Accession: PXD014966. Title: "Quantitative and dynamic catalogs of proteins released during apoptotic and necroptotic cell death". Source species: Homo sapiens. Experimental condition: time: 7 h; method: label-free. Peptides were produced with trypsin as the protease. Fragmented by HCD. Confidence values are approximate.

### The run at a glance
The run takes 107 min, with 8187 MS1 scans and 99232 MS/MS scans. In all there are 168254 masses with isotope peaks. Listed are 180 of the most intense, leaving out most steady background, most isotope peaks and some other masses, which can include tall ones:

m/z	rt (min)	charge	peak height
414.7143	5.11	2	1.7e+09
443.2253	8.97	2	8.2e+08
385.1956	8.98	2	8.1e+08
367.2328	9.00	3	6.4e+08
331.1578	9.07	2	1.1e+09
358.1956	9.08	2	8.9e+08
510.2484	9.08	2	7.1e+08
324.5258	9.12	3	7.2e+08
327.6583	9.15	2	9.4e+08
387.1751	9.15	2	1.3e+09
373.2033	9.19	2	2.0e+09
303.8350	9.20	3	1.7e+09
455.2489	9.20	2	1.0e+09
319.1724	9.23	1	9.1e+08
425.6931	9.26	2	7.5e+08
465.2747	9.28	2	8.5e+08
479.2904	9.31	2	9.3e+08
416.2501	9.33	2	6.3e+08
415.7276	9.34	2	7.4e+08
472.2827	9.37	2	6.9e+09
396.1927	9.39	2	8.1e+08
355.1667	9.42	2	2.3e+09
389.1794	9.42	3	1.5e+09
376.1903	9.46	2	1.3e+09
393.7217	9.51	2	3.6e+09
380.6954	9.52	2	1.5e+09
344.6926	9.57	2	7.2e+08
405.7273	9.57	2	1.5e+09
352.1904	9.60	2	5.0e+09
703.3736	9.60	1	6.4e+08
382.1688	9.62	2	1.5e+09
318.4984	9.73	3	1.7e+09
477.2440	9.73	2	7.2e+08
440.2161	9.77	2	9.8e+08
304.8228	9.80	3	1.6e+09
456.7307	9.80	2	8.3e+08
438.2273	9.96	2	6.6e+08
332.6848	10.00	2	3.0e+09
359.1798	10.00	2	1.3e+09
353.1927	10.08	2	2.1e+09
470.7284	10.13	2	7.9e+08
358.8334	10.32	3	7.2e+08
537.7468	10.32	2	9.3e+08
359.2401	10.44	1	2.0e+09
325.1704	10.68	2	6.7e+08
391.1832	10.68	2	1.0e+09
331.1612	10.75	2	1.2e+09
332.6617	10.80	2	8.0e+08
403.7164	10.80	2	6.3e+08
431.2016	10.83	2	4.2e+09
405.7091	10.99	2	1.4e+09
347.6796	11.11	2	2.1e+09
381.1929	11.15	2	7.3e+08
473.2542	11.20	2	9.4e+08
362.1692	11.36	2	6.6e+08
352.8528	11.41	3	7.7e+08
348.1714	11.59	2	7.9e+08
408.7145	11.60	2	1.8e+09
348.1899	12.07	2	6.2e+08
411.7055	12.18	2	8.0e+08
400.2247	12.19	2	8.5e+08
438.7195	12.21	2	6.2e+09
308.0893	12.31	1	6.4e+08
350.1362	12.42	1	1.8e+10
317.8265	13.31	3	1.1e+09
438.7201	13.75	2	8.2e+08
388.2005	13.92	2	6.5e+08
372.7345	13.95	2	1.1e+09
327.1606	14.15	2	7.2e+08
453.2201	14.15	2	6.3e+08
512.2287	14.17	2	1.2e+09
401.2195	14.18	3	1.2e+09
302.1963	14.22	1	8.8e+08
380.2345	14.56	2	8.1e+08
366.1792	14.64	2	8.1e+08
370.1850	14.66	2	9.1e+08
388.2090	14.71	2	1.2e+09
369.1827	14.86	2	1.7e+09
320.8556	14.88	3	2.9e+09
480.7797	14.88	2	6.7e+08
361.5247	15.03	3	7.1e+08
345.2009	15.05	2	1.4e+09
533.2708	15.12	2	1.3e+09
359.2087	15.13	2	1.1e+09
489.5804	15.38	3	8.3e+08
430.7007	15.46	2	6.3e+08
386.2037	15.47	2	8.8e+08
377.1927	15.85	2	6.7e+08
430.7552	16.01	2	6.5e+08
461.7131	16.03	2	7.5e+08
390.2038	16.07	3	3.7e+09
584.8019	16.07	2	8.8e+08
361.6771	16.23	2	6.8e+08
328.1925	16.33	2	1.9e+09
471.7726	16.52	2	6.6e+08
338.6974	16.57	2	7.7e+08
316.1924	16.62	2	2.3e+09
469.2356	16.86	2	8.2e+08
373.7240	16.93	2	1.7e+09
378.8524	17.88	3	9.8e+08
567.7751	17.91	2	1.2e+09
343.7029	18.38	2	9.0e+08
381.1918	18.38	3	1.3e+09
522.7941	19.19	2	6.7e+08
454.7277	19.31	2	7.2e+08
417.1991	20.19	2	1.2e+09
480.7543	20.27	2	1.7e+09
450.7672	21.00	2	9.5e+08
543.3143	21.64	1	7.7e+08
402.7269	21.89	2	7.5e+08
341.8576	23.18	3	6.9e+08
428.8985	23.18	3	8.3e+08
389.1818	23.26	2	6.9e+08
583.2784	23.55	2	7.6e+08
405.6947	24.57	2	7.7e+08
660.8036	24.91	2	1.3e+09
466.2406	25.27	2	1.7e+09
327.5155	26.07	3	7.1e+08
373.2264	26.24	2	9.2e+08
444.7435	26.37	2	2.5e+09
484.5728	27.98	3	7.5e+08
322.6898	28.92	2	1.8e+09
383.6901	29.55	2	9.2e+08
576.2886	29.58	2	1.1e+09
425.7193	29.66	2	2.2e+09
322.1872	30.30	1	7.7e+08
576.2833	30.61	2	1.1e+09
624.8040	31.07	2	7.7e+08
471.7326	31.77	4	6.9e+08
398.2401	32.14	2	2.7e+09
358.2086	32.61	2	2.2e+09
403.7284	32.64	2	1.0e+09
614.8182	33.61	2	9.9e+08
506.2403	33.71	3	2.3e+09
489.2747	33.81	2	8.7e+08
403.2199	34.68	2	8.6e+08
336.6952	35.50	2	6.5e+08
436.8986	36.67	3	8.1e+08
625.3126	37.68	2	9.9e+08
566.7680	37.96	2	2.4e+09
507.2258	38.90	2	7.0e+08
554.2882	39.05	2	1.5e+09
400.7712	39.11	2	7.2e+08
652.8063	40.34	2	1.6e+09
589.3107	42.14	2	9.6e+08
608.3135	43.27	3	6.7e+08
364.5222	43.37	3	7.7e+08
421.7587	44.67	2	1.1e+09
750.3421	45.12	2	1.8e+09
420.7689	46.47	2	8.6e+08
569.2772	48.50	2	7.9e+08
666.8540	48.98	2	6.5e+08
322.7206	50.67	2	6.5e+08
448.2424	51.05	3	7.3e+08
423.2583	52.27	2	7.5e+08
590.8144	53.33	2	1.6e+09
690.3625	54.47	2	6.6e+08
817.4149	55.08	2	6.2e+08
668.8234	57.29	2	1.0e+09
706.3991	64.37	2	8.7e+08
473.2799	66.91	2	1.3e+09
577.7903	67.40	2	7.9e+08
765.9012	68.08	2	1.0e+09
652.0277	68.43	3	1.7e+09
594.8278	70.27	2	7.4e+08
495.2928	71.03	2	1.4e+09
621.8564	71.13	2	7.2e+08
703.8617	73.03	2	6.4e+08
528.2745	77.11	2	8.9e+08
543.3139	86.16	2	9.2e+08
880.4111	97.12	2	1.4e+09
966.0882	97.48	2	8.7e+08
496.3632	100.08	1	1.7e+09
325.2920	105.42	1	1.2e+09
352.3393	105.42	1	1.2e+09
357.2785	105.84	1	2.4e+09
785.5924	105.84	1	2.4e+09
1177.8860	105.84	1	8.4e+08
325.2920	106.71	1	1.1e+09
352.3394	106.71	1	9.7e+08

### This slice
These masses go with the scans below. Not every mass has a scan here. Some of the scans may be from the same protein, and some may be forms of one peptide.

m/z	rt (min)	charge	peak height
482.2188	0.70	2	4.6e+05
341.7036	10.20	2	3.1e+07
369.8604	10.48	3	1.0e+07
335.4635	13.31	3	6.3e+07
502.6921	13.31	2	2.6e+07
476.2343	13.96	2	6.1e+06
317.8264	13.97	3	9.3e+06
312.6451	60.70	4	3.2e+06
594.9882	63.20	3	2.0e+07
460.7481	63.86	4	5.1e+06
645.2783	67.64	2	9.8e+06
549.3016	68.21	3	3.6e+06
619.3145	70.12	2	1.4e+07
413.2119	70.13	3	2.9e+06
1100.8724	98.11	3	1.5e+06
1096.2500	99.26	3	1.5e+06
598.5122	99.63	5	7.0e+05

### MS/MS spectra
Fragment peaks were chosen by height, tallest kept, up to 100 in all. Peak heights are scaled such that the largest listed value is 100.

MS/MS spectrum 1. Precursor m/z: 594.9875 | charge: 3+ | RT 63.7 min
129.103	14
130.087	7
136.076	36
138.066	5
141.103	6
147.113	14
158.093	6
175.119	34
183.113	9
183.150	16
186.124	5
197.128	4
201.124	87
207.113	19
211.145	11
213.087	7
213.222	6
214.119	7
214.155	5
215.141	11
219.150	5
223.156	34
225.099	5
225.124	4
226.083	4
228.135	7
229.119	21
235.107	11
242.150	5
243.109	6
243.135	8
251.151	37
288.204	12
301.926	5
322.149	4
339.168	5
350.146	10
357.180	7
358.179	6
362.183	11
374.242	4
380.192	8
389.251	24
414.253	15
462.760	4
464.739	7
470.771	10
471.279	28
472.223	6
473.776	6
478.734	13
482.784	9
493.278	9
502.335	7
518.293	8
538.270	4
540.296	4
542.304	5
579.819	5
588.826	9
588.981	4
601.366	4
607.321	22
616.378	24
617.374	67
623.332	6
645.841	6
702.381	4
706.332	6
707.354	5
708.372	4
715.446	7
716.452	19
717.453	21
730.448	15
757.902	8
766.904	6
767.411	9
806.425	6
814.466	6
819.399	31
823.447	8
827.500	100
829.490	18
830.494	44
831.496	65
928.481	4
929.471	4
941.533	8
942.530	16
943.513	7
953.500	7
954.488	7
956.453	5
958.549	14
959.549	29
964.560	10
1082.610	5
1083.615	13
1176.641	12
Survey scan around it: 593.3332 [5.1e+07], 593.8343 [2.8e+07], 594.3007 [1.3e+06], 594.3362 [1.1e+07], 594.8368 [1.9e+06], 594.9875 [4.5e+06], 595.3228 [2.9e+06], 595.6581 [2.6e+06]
Interpretation: HLEINPDHPIVETLR
Conf.: 0.99
Labelled peaks:
y1-NH3 158.093
y1 175.119
y3-H2O 2+ 186.124
a2 223.156
b2 251.151
y2 288.204
int(EIN-H2O) 339.168
int(PDH) 350.146
int(EIN) 357.180
b3-H2O 362.183
b3 380.192
y3 389.251
y7 2+ 414.253
y8-H2O 2+ 473.776
b8 2+ 478.734
y8 2+ 482.784
b4 493.278
y4 518.293
y9 2+ 540.296
y10-H2O 2+ 579.819
y10 2+ 588.826
parent-H2O 3+ 588.981
b5 607.321
y11 2+ 645.841
y12 2+ 702.381
y6 730.448
y13-H2O 2+ 757.902
y13 2+ 766.904
y13 2+ isotope 767.411
b7 819.399
y14 2+ 823.447
y7 827.500
b8 956.453
y8 964.560
y10 1176.641

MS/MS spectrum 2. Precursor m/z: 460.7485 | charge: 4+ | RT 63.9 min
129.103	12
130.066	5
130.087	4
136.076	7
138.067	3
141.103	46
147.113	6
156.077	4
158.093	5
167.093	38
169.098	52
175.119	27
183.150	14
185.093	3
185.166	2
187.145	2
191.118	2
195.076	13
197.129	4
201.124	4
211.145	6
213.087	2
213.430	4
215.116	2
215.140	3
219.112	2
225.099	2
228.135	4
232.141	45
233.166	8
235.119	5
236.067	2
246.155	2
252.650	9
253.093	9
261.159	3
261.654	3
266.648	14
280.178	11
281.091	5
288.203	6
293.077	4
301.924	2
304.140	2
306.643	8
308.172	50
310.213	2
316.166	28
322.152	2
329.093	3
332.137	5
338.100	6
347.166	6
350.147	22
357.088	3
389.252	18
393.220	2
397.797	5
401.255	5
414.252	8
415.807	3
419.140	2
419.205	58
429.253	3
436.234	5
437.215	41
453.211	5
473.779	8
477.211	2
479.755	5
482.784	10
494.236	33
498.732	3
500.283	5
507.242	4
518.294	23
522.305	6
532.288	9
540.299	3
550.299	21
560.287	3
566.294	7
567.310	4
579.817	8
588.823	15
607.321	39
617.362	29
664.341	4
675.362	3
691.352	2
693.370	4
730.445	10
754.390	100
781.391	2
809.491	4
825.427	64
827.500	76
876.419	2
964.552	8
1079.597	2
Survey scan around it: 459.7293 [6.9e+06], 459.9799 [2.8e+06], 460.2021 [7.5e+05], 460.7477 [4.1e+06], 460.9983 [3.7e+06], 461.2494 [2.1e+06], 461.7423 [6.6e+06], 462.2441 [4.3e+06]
Interpretation: (+57.02)-HLEINPDHPIVETLR
Conf.: 0.45
Other contenders: H(+57.02)LEINPDHPIVETLR, 0.25
Same sequence; the site is what is uncertain.
Labelled peaks, assuming the first:
y1-NH3 158.093
a1 167.093
y1 175.119
int(PI-CO) 183.150
int(PD-CO) 185.093
int(TL-CO) 187.145
int(TL-H2O) 197.129
int(PI) 211.145
int(PD) 213.087
int(TL) 215.140
b3 2+ 219.112
int(DH-CO) 225.099
int(IN) 228.135
int(HP) 235.119
int(DH) 253.093
b4-H2O 2+ 266.648
a2 280.178
y2 288.203
b2 308.172
int(PIV) 310.213
int(PDH) 350.147
y3 389.252
y7 2+ 414.252
b3-H2O 419.205
b3 437.215
y8-H2O 2+ 473.779
y8 2+ 482.784
b8-NH3 2+ 498.732
y4-H2O 500.283
b8 2+ 507.242
y4 518.294
a4 522.305
b4-H2O 532.288
y9 2+ 540.299
b4 550.299
int(PDHPI) 560.287
y10-H2O 2+ 579.817
y10 2+ 588.823
y5 617.362
b5 664.341
y6 730.445
y7-H2O 809.491
y7 827.500
b7 876.419
y8 964.552
y9 1079.597

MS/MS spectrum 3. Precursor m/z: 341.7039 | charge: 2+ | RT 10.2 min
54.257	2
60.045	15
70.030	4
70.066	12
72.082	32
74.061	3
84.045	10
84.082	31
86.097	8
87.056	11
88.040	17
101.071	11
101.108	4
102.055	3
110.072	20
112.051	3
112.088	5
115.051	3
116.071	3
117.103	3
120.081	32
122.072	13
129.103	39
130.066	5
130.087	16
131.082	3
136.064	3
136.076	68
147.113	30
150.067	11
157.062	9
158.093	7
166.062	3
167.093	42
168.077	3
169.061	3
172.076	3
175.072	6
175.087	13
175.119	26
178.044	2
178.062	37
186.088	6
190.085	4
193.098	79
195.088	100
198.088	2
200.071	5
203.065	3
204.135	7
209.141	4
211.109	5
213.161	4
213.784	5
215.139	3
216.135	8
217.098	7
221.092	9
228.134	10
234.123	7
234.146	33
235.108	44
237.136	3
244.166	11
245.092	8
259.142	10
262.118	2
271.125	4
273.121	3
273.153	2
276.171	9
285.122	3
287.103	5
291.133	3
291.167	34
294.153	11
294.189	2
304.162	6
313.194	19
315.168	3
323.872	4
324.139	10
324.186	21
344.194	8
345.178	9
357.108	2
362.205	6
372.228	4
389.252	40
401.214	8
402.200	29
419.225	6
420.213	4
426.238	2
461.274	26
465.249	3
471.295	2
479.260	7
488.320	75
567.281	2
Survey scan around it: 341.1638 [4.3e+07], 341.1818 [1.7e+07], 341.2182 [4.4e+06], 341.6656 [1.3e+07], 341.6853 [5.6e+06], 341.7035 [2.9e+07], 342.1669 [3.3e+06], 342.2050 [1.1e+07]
Interpretation: none found

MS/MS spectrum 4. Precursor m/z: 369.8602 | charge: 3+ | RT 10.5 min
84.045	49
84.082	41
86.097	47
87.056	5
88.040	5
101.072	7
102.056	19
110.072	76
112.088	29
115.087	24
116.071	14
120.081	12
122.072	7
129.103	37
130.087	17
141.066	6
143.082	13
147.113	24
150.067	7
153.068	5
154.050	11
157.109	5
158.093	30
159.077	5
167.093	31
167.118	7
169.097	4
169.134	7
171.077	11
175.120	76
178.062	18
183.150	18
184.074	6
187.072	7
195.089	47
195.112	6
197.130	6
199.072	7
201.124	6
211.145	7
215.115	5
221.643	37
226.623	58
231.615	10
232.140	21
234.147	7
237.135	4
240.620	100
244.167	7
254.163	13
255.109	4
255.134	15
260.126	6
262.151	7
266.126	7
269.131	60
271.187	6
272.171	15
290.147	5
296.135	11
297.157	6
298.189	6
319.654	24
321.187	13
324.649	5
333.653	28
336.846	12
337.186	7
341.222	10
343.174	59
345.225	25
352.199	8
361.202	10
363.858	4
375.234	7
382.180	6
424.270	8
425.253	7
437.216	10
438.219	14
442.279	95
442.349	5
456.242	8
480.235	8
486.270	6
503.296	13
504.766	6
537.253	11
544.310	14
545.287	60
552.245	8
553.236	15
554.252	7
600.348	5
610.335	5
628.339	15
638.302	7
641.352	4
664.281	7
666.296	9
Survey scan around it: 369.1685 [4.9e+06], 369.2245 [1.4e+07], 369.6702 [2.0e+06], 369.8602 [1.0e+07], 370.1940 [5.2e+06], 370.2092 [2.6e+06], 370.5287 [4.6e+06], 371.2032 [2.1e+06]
Interpretation: RADHGEPIGR
Conf.: 0.99
Labelled peaks:
immonium E-H2O 84.045
immonium L/I 86.097
immonium D 88.040
immonium E 102.056
immonium H 110.072
immonium R-NH3 112.088
y1-H2O 157.109
y1-NH3 158.093
int(AD-CO) 159.077
int(HG-CO) 167.093
y1 175.120
int(PI-CO) 183.150
int(AD) 187.072
int(HG) 195.089
int(PI) 211.145
y2-NH3 215.115
y4 2+ 221.643
b4-H2O 2+ 231.615
y2 232.140
b4 2+ 240.620
b5-H2O 2+ 260.126
b5 2+ 269.131
b6-H2O 2+ 324.649
b6 2+ 333.653
b3 343.174
y3 345.225
parent-H2O 3+ 363.858
b7 2+ 382.180
y4-H2O 424.270
y4-NH3 425.253
y4 442.279
b4 480.235
b5 537.253
y6-H2O 610.335
y6 628.339
a6 638.302
b6 666.296

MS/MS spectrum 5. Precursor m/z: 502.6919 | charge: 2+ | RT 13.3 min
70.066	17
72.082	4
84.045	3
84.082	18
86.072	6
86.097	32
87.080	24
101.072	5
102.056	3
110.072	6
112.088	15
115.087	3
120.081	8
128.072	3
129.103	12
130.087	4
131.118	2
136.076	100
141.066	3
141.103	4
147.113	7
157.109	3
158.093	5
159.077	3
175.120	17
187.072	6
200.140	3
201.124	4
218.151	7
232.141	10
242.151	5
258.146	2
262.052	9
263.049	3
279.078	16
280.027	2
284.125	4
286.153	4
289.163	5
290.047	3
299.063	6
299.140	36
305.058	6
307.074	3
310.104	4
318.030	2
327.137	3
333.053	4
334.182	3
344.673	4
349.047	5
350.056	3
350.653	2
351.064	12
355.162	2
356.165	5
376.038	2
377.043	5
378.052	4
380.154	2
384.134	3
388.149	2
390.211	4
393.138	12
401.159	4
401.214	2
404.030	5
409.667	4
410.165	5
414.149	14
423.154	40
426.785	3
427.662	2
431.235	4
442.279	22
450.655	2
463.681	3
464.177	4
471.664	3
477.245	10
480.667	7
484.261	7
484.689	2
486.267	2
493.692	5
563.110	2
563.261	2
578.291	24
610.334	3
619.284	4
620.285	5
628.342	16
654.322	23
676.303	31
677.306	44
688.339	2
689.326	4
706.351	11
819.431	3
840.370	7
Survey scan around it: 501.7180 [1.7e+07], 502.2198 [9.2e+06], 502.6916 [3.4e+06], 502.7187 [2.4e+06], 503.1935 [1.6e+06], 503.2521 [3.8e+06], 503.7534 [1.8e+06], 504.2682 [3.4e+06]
Interpretation: unknown

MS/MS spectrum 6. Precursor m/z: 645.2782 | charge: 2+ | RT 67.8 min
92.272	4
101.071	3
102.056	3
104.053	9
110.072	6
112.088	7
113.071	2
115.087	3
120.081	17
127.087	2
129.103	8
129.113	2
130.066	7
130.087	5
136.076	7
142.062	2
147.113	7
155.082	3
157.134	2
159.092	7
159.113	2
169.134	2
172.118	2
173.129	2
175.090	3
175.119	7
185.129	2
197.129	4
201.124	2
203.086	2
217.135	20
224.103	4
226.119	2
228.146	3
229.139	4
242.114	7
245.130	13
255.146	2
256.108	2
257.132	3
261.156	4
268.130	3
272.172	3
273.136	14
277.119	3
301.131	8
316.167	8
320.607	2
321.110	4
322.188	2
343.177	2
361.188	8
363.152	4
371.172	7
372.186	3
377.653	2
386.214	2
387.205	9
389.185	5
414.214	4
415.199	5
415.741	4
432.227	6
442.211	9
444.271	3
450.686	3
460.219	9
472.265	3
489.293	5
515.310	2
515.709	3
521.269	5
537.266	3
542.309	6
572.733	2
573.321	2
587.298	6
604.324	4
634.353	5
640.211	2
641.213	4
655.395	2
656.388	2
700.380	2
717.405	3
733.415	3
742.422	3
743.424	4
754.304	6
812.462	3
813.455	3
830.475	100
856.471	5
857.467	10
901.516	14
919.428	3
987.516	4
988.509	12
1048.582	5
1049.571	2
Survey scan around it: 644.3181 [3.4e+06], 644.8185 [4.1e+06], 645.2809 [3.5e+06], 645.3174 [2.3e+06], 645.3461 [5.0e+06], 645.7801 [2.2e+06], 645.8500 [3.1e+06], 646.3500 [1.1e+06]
Interpretation: RAPFDLFENK and an iron(III) ion in place of three protons (+52.911 Da), position not fixed by the fragments
Conf.: 0.40
Labelled peaks:
immonium E 102.056
immonium R-NH3 112.088
immonium F 120.081
y1-H2O 129.103
a1 129.113
y1-NH3 130.087
y1 147.113
b2 228.146
y2 261.156
b5 2+ 320.607
y3-H2O 372.186
a4 444.271
b7 2+ 450.686
b4 472.265
y4 537.266
b5 640.211

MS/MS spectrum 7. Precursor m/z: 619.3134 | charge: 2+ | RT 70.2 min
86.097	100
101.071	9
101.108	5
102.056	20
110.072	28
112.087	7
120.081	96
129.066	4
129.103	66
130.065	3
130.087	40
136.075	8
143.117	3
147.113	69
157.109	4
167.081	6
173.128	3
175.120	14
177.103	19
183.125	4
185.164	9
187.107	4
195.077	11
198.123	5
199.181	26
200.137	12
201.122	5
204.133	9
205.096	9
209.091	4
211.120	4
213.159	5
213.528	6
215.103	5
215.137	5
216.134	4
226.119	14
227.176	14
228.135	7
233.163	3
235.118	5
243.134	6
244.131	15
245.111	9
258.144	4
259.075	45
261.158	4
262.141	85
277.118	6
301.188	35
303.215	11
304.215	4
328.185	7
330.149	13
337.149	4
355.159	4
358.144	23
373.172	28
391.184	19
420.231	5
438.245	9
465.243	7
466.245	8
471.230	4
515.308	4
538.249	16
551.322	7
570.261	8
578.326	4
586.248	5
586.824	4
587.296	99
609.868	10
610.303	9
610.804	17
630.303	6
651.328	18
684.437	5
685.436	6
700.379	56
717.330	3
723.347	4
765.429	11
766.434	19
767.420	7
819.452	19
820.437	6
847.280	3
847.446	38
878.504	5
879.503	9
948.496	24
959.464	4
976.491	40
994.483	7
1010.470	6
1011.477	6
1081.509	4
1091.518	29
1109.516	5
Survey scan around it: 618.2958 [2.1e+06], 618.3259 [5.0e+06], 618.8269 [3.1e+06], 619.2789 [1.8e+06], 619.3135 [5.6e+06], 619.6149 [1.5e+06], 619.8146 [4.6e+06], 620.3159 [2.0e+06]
Interpretation: RAPFDLFEN(+0.98)K
Conf.: 0.99
Labelled peaks:
immonium L/I 86.097
immonium K 101.108
immonium E 102.056
immonium R-NH3 112.087
immonium F 120.081
y1-H2O 129.103
y1-NH3 130.087
y1 147.113
b2-NH3 211.120
int(LF-CO) 233.163
y2-H2O 244.131
y2-NH3 245.111
int(LF) 261.158
y2 262.141
int(FE) 277.118
y3-H2O 373.172
y3 391.184
y4 538.249
b5 587.296
parent-H2O 2+ 610.303
parent-NH3 2+ 610.804
b6 700.379
a7 819.452
b7 847.446
a8 948.496
b8-NH3 959.464
b8 976.491
b9 1091.518

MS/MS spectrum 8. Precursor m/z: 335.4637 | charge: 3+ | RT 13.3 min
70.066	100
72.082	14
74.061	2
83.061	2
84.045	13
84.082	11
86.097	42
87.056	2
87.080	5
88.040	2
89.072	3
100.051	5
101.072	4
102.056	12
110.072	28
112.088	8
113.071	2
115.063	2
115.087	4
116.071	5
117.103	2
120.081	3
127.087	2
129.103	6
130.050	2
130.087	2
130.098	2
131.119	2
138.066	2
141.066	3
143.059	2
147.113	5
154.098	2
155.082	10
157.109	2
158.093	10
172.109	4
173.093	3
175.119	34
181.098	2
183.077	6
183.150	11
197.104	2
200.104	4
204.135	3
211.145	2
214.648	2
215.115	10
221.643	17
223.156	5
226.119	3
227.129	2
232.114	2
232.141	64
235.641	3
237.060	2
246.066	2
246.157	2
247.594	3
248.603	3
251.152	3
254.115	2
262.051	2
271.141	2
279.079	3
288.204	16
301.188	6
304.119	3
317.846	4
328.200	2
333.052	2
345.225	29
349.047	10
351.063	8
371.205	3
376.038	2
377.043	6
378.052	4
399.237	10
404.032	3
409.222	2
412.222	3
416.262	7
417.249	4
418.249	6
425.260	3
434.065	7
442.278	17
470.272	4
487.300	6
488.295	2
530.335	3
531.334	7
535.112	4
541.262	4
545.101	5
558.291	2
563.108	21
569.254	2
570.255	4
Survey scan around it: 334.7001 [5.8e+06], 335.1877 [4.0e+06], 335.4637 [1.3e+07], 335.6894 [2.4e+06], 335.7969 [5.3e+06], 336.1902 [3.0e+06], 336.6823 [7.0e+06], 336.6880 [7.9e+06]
Against scan 4, this peptide measures about 103.19 Da lighter. Recurring here: scan 4's y1, y2, y3, y4 and y4 2+. Moved by the same mass: that scan's b4 to 377.043 (b3 here), b5 to 434.065 (b4 here), b6 to 563.108 (b5 here).
Interpretation: ADHGEPIGR + an iron(III) ion in place of three protons (+52.911 Da) (site open)
Conf.: 0.90
Labelled peaks:
immonium P 70.066
immonium E-H2O 84.045
immonium L/I 86.097
immonium E 102.056
immonium H 110.072
immonium R-NH3 112.088
y1-H2O 157.109
y1-NH3 158.093
y1 175.119
int(PI-CO) 183.150
int(PI) 211.145
y2-NH3 215.115
y4 2+ 221.643
y2 232.141
y3-NH3 328.200
y3 345.225
a3 349.047
b3 377.043
b4 434.065
y4 442.278
a5 535.112
b5-H2O 545.101
b5 563.108

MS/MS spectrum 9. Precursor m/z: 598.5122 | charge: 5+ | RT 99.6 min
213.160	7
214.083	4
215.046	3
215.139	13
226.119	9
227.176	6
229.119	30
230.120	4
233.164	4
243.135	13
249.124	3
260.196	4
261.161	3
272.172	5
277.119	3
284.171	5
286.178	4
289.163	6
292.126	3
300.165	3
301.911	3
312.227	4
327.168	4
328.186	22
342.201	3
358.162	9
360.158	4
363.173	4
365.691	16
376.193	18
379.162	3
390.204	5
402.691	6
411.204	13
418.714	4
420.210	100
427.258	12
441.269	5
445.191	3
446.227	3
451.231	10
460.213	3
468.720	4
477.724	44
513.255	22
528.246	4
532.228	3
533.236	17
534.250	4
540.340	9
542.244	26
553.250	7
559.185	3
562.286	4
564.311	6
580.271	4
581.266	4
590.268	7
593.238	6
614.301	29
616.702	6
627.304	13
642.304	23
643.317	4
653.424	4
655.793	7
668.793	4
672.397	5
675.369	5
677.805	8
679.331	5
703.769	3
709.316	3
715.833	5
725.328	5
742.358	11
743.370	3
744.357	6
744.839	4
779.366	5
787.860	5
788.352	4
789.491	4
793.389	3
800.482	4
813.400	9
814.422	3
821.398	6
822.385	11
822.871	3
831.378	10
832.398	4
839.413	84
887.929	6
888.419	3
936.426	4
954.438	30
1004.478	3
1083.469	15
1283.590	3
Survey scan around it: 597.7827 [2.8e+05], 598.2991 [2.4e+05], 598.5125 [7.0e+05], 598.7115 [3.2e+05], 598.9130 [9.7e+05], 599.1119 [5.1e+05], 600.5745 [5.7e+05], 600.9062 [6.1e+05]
Interpretation: DLVVLLFETALLSSGFSLEDPQTHSNR
Conf.: 0.99
Labelled peaks:
int(LV) 213.160
int(LE-CO) 215.139
int(PQ) 226.119
int(LL) 227.176
b2 229.119
int(LF-CO) 233.164
int(LE) 243.135
int(FE-CO) 249.124
int(LF) 261.161
int(FE) 277.119
int(TAL) 286.178
y2 289.163
int(LVV) 312.227
int(PQT) 327.168
b3 328.186
int(LED) 358.162
y6-NH3 2+ 363.173
y3 376.193
int(SSGF) 379.162
int(LFE) 390.204
y7-H2O 2+ 411.204
y7 2+ 420.210
b4 427.258
int(SLED) 445.191
y8-H2O 2+ 468.720
y8 2+ 477.724
y4 513.255
y9-H2O 2+ 533.236
b5 540.340
y9 2+ 542.244
y10-NH3 2+ 590.268
y5 614.301
y11 2+ 642.304
b6 653.424
y12 2+ 715.833
y6-NH3 725.328
y6 742.358
y13 2+ 744.357
y21 3+ 779.366
y14 2+ 787.860
b7 800.482
y7-H2O 821.398
y7-NH3 822.385
y15-NH3 2+ 822.871
y15 2+ 831.378
y7 839.413
y16 2+ 887.929
y8-H2O 936.426
y8 954.438
y9 1083.469
y11 1283.590

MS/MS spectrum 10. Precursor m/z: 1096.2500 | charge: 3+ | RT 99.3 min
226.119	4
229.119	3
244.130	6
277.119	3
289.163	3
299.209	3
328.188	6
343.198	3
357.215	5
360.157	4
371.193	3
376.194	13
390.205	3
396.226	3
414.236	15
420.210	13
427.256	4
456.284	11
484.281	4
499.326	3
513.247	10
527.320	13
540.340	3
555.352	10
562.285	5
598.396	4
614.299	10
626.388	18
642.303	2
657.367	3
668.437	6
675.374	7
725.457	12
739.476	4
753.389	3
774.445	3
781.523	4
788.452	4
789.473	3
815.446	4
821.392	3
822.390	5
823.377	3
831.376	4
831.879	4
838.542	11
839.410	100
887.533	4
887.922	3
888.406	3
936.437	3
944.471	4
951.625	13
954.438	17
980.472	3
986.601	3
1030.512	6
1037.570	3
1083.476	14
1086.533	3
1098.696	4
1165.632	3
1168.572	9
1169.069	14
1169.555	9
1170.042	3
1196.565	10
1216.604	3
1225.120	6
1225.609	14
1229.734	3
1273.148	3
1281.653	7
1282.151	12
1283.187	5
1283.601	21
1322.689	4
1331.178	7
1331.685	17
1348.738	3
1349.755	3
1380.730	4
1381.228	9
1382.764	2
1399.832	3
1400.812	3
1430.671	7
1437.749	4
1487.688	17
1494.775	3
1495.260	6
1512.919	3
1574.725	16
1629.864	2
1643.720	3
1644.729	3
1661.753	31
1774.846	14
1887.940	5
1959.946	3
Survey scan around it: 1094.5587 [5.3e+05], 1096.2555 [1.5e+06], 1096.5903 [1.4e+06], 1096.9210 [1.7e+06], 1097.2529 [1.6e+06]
Compared with scan 9, this peptide measures about 298.20 Da heavier. The peaks in common include scan 9's y7, y7 2+, y8, y9, y11, y11 2+, y15 2+ and y16 2+. Moved by the same mass: scan 9's b2 to 527.320 (b5 here), b3 to 626.388 (b6 here), b4 to 725.457 (b7 here), b5 to 838.542 (b8 here), b6 to 951.625 (b9 here).
Interpretation: AVKDLVVLLFETALLSSGFSLEDPQTHSNR
Conf.: 0.99
Labelled peaks:
int(PQ) 226.119
int(DL) 229.119
int(KD) 244.130
int(FE) 277.119
y2 289.163
b3 299.209
int(DLV) 328.188
int(VKD) 343.198
int(KDL) 357.215
y3 376.194
int(LFE) 390.205
b4-H2O 396.226
b4 414.236
y7 2+ 420.210
int(DLVV) 427.256
int(VKDL) 456.284
a5 499.326
y4 513.247
b5 527.320
a6 598.396
y5 614.299
b6 626.388
y11 2+ 642.303
b7 725.457
y7-H2O 821.392
y7-NH3 822.390
y15 2+ 831.376
y15 2+ isotope 831.879
b8 838.542
y7 839.410
y16 2+ 887.922
y8-H2O 936.437
y17 2+ 944.471
b9 951.625
y8 954.438
y19 2+ 1030.512
b20-NH3 2+ 1037.570
y9 1083.476
y20-NH3 2+ 1086.533
b10 1098.696
y21 2+ 1168.572
y21 2+ isotope 1169.069
y10 1196.565
y22-NH3 2+ 1216.604
y22 2+ 1225.120
y23-NH3 2+ 1273.148
y23 2+ 1281.653
y23 2+ isotope 1282.151
y11 1283.601
y24-NH3 2+ 1322.689
y24 2+ 1331.178
y24 2+ isotope 1331.685
y25 2+ 1380.730
y25 2+ isotope 1381.228
b13 1399.832
y12 1430.671
y13 1487.688
y27 2+ 1494.775
b14 1512.919
y14 1574.725
y15-NH3 1644.729
y15 1661.753
y16 1774.846
y17 1887.940

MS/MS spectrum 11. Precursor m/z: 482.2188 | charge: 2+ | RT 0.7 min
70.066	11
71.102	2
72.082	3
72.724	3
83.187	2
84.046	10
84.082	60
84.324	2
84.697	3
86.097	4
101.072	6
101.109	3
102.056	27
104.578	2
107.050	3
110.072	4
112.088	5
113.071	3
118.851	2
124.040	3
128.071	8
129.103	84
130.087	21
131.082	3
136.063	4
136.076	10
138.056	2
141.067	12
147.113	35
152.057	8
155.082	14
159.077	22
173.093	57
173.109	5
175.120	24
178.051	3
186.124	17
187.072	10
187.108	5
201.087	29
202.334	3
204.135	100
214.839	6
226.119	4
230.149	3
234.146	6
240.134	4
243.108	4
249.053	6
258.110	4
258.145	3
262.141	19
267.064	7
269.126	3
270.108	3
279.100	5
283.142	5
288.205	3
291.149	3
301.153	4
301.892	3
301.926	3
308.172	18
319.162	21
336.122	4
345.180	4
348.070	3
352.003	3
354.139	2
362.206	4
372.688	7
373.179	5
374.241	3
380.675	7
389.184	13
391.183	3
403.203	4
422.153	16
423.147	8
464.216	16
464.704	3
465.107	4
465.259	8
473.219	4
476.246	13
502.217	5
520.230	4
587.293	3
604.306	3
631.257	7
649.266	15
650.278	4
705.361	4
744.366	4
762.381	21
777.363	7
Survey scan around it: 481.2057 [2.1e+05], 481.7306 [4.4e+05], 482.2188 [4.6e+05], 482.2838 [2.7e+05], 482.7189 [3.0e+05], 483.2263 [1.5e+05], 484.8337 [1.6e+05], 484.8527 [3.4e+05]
Interpretation: GEKEEEDK
Conf.: 0.99
Labelled peaks:
immonium E-H2O 84.046
immonium K-NH3 84.082
immonium K 101.109
immonium E 102.056
y1-H2O 129.103
y1-NH3 130.087
y1 147.113
a2 159.077
b2 187.072
y2 262.141
y6-NH3 2+ 380.675
y6 2+ 389.184
y3 391.183
parent-H2O 2+ 473.219
y4-H2O 502.217
y4 520.230
y5-H2O 631.257
y5 649.266
y6 777.363

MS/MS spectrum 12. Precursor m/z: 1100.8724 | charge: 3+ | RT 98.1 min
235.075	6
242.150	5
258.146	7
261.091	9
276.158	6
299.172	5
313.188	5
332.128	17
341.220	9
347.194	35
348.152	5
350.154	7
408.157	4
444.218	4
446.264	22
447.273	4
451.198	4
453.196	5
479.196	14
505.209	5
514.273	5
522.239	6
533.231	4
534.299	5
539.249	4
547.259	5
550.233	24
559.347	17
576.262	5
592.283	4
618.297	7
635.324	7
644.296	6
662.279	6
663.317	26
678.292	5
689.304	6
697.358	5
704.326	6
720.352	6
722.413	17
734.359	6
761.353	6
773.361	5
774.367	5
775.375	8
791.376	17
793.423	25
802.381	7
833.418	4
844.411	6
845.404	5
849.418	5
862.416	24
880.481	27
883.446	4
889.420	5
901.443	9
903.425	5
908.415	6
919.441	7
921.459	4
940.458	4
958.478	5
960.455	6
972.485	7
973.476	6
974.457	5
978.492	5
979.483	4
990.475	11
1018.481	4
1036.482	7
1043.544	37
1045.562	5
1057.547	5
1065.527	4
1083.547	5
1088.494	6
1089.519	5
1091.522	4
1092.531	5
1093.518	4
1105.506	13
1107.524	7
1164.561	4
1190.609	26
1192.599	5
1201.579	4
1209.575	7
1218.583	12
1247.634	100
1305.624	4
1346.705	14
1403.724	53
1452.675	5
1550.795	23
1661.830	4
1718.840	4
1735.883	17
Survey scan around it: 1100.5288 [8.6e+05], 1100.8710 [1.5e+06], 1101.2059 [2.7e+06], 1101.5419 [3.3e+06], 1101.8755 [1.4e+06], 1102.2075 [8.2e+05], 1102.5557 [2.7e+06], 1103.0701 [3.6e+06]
Interpretation: AFMEALQAGADISM(+15.99)IGQFGVGFYSAYLVAEK
Conf.: 0.99
Labelled peaks:
int(SM(+15.99)) 235.075
int(LQ) 242.150
y2-H2O 258.146
int(ME) 261.091
y2 276.158
int(IGQ) 299.172
int(ALQ) 313.188
int(MEA) 332.128
y3 347.194
b3 350.154
y4 446.264
b4 479.196
a5 522.239
b5 550.233
y5 559.347
a6 635.324
b6 663.317
y6 722.413
b7-H2O 773.361
b7 791.376
b8-H2O 844.411
b8 862.416
y8 880.481
b9 919.441
b10 990.475
y9 1043.544
b11 1105.506
y10 1190.609
b12-NH3 1201.579
b12 1218.583
y11 1247.634
b13 1305.624
y12 1346.705
y13 1403.724
b14 1452.675
y14 1550.795
y15-NH3 1661.830
y16-NH3 1718.840
y16 1735.883

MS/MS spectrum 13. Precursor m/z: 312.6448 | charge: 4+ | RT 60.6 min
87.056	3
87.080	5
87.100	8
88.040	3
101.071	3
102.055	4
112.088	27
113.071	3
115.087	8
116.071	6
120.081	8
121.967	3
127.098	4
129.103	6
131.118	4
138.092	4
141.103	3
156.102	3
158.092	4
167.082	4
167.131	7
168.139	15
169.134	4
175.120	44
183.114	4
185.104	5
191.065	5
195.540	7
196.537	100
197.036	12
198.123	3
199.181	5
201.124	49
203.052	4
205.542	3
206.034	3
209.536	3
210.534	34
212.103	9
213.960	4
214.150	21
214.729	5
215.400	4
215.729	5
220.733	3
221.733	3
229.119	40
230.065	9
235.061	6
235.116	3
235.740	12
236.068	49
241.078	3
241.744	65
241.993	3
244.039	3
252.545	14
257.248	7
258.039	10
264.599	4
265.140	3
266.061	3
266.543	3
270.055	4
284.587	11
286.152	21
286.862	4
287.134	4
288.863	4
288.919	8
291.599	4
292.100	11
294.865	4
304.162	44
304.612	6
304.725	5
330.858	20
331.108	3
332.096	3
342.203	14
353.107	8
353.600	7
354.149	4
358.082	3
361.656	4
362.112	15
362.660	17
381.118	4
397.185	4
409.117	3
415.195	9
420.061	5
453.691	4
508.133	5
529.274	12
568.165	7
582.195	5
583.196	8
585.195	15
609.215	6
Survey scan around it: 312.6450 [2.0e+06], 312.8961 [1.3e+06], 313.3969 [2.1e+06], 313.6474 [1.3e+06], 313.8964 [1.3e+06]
Interpretation: unassigned

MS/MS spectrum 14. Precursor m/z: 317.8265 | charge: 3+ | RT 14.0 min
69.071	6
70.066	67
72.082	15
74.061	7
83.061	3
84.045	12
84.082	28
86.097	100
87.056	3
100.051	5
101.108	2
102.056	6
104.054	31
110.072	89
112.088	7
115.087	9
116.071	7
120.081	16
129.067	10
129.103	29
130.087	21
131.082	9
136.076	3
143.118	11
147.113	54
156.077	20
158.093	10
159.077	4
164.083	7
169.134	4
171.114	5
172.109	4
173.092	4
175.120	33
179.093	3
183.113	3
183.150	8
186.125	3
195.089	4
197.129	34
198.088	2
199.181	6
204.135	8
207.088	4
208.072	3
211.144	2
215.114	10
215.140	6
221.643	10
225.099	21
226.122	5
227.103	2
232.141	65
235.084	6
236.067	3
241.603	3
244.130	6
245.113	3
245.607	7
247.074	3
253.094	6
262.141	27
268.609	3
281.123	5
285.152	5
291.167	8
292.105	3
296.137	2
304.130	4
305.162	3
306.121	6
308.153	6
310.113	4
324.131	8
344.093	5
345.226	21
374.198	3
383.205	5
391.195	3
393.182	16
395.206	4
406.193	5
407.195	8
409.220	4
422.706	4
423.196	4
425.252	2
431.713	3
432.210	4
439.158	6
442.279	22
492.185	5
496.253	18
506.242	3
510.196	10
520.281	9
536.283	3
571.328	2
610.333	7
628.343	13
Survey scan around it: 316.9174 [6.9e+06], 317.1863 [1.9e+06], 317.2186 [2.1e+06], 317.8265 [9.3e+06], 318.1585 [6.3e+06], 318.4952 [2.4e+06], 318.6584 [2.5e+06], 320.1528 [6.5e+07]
Against scan 8, the neutral mass is about 52.91 Da lighter. The peaks in common include that scan's y1, y2, y3, y4 and y4 2+. Shifted by that mass: scan 8's b3 to 324.131, b5 to 510.196.
Interpretation: ADHGEPIGR
Conf.: 0.99
Labelled peaks:
immonium P 70.066
immonium E-H2O 84.045
immonium L/I 86.097
immonium E 102.056
immonium H 110.072
immonium R-NH3 112.088
int(IG-CO) 143.118
y1-NH3 158.093
a2 159.077
int(IG) 171.114
y1 175.120
int(PI-CO) 183.150
int(HG) 195.089
int(PI) 211.144
y2-NH3 215.114
y4 2+ 221.643
int(DH-CO) 225.099
int(EP) 227.103
y2 232.141
int(DH) 253.094
a3 296.137
b6 2+ 304.130
b3-H2O 306.121
int(DHG) 310.113
b3 324.131
y3 345.226
y7-H2O 2+ 374.198
y7 2+ 383.205
y4-NH3 425.252
y8-H2O 2+ 431.713
y8-NH3 2+ 432.210
int(DHGE) 439.158
y4 442.279
b5-H2O 492.185
b5 510.196
y5 571.328
y6-H2O 610.333
y6 628.343

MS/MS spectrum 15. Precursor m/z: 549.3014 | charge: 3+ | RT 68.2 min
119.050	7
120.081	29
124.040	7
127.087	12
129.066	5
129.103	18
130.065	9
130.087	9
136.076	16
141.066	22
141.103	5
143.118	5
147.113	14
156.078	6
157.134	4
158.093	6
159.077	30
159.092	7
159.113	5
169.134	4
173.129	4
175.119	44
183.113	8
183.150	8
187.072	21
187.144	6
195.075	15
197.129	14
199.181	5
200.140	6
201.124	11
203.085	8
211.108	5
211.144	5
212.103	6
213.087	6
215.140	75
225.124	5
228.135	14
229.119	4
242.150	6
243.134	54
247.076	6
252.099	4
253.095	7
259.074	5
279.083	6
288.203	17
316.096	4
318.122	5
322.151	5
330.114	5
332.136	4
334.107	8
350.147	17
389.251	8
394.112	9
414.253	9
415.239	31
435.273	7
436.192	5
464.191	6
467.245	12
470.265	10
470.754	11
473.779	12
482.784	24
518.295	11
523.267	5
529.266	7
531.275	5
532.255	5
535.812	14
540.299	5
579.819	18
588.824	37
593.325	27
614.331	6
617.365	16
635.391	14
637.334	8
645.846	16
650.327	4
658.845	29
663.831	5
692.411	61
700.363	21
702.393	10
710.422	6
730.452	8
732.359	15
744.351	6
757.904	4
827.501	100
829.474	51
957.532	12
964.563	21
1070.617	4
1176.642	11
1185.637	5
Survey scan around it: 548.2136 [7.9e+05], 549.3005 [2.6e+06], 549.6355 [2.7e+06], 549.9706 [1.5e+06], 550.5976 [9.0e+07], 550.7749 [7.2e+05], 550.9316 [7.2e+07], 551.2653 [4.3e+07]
Compared with scan 1, this peptide measures about 137.06 Da lighter. The peaks in common include that scan's y7 2+, y8, y8 2+, y9 2+, y10, y10 2+, y11 2+ and y12 2+. Moved by the same mass: scan 1's b3 to 243.134 (b2 here), b5 to 470.265 (b4 here).
Interpretation: LEINPDHPIVETLR
Conf.: 0.99
Labelled peaks:
y1-NH3 158.093
y1 175.119
a2 215.140
b2-H2O 225.124
b2 243.134
y2 288.203
int(PDH) 350.147
y3 389.251
y7 2+ 414.253
int(NPDH) 464.191
b4 470.265
y8-H2O 2+ 473.779
y8 2+ 482.784
y4 518.295
y9 2+ 540.299
y10-H2O 2+ 579.819
y10 2+ 588.824
y5 617.365
y11-NH3 2+ 637.334
y11 2+ 645.846
y12 2+ 702.393
y6 730.452
y13-H2O 2+ 757.904
y7 827.501
y8 964.563
y10 1176.642

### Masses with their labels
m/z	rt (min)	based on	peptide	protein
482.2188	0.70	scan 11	GEKEEEDK	HSP90AB1 (or a close relative)
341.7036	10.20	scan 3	unknown	-
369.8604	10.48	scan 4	RADHGEPIGR	HSP90AB1
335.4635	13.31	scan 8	ADHGEPIGR + an iron(III) ion in place of three protons (+52.911 Da) (site open)	HSP90AB1 (or a close relative)
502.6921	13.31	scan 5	unknown	-
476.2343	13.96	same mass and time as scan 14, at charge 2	ADHGEPIGR	HSP90AB1 (or a close relative)
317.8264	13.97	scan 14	ADHGEPIGR	HSP90AB1 (or a close relative)
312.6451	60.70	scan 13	unknown	-
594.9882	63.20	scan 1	HLEINPDHPIVETLR	HSP90AB1
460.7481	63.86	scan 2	(+57.02)-HLEINPDHPIVETLR (only a guess)	HSP90AB1, if the peptide is right
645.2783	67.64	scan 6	RAPFDLFENK with an iron(III) ion in place of three protons (+52.911 Da); the site is not settled (only a guess)	HSP90AB1 (or a close relative), if the peptide is right
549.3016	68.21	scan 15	LEINPDHPIVETLR	HSP90AB1
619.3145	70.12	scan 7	RAPFDLFEN(+0.98)K	HSP90AB1 (or a close relative)
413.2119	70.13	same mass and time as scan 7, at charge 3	RAPFDLFEN(+0.98)K	HSP90AB1 (or a close relative)
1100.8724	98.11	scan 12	AFMEALQAGADISM(+15.99)IGQFGVGFYSAYLVAEK	HSP90AB1 (or a close relative)
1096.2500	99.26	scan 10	AVKDLVVLLFETALLSSGFSLEDPQTHSNR	HSP90AB1
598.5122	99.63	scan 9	DLVVLLFETALLSSGFSLEDPQTHSNR	HSP90AB1

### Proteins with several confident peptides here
- Scans 1, 4, 7, 8, 9, 10, 11, 12, 14 and 15: 9 peptides of Heat shock protein HSP 90-beta (HSP90AB1, P08238). These scans cover residues 112-142, 168-177, 235-242, 338-347, 625-639 and 650-679 of its 724 residues. 4 of the peptides could also come from a close relative. Scans 2 and 6 may belong here too.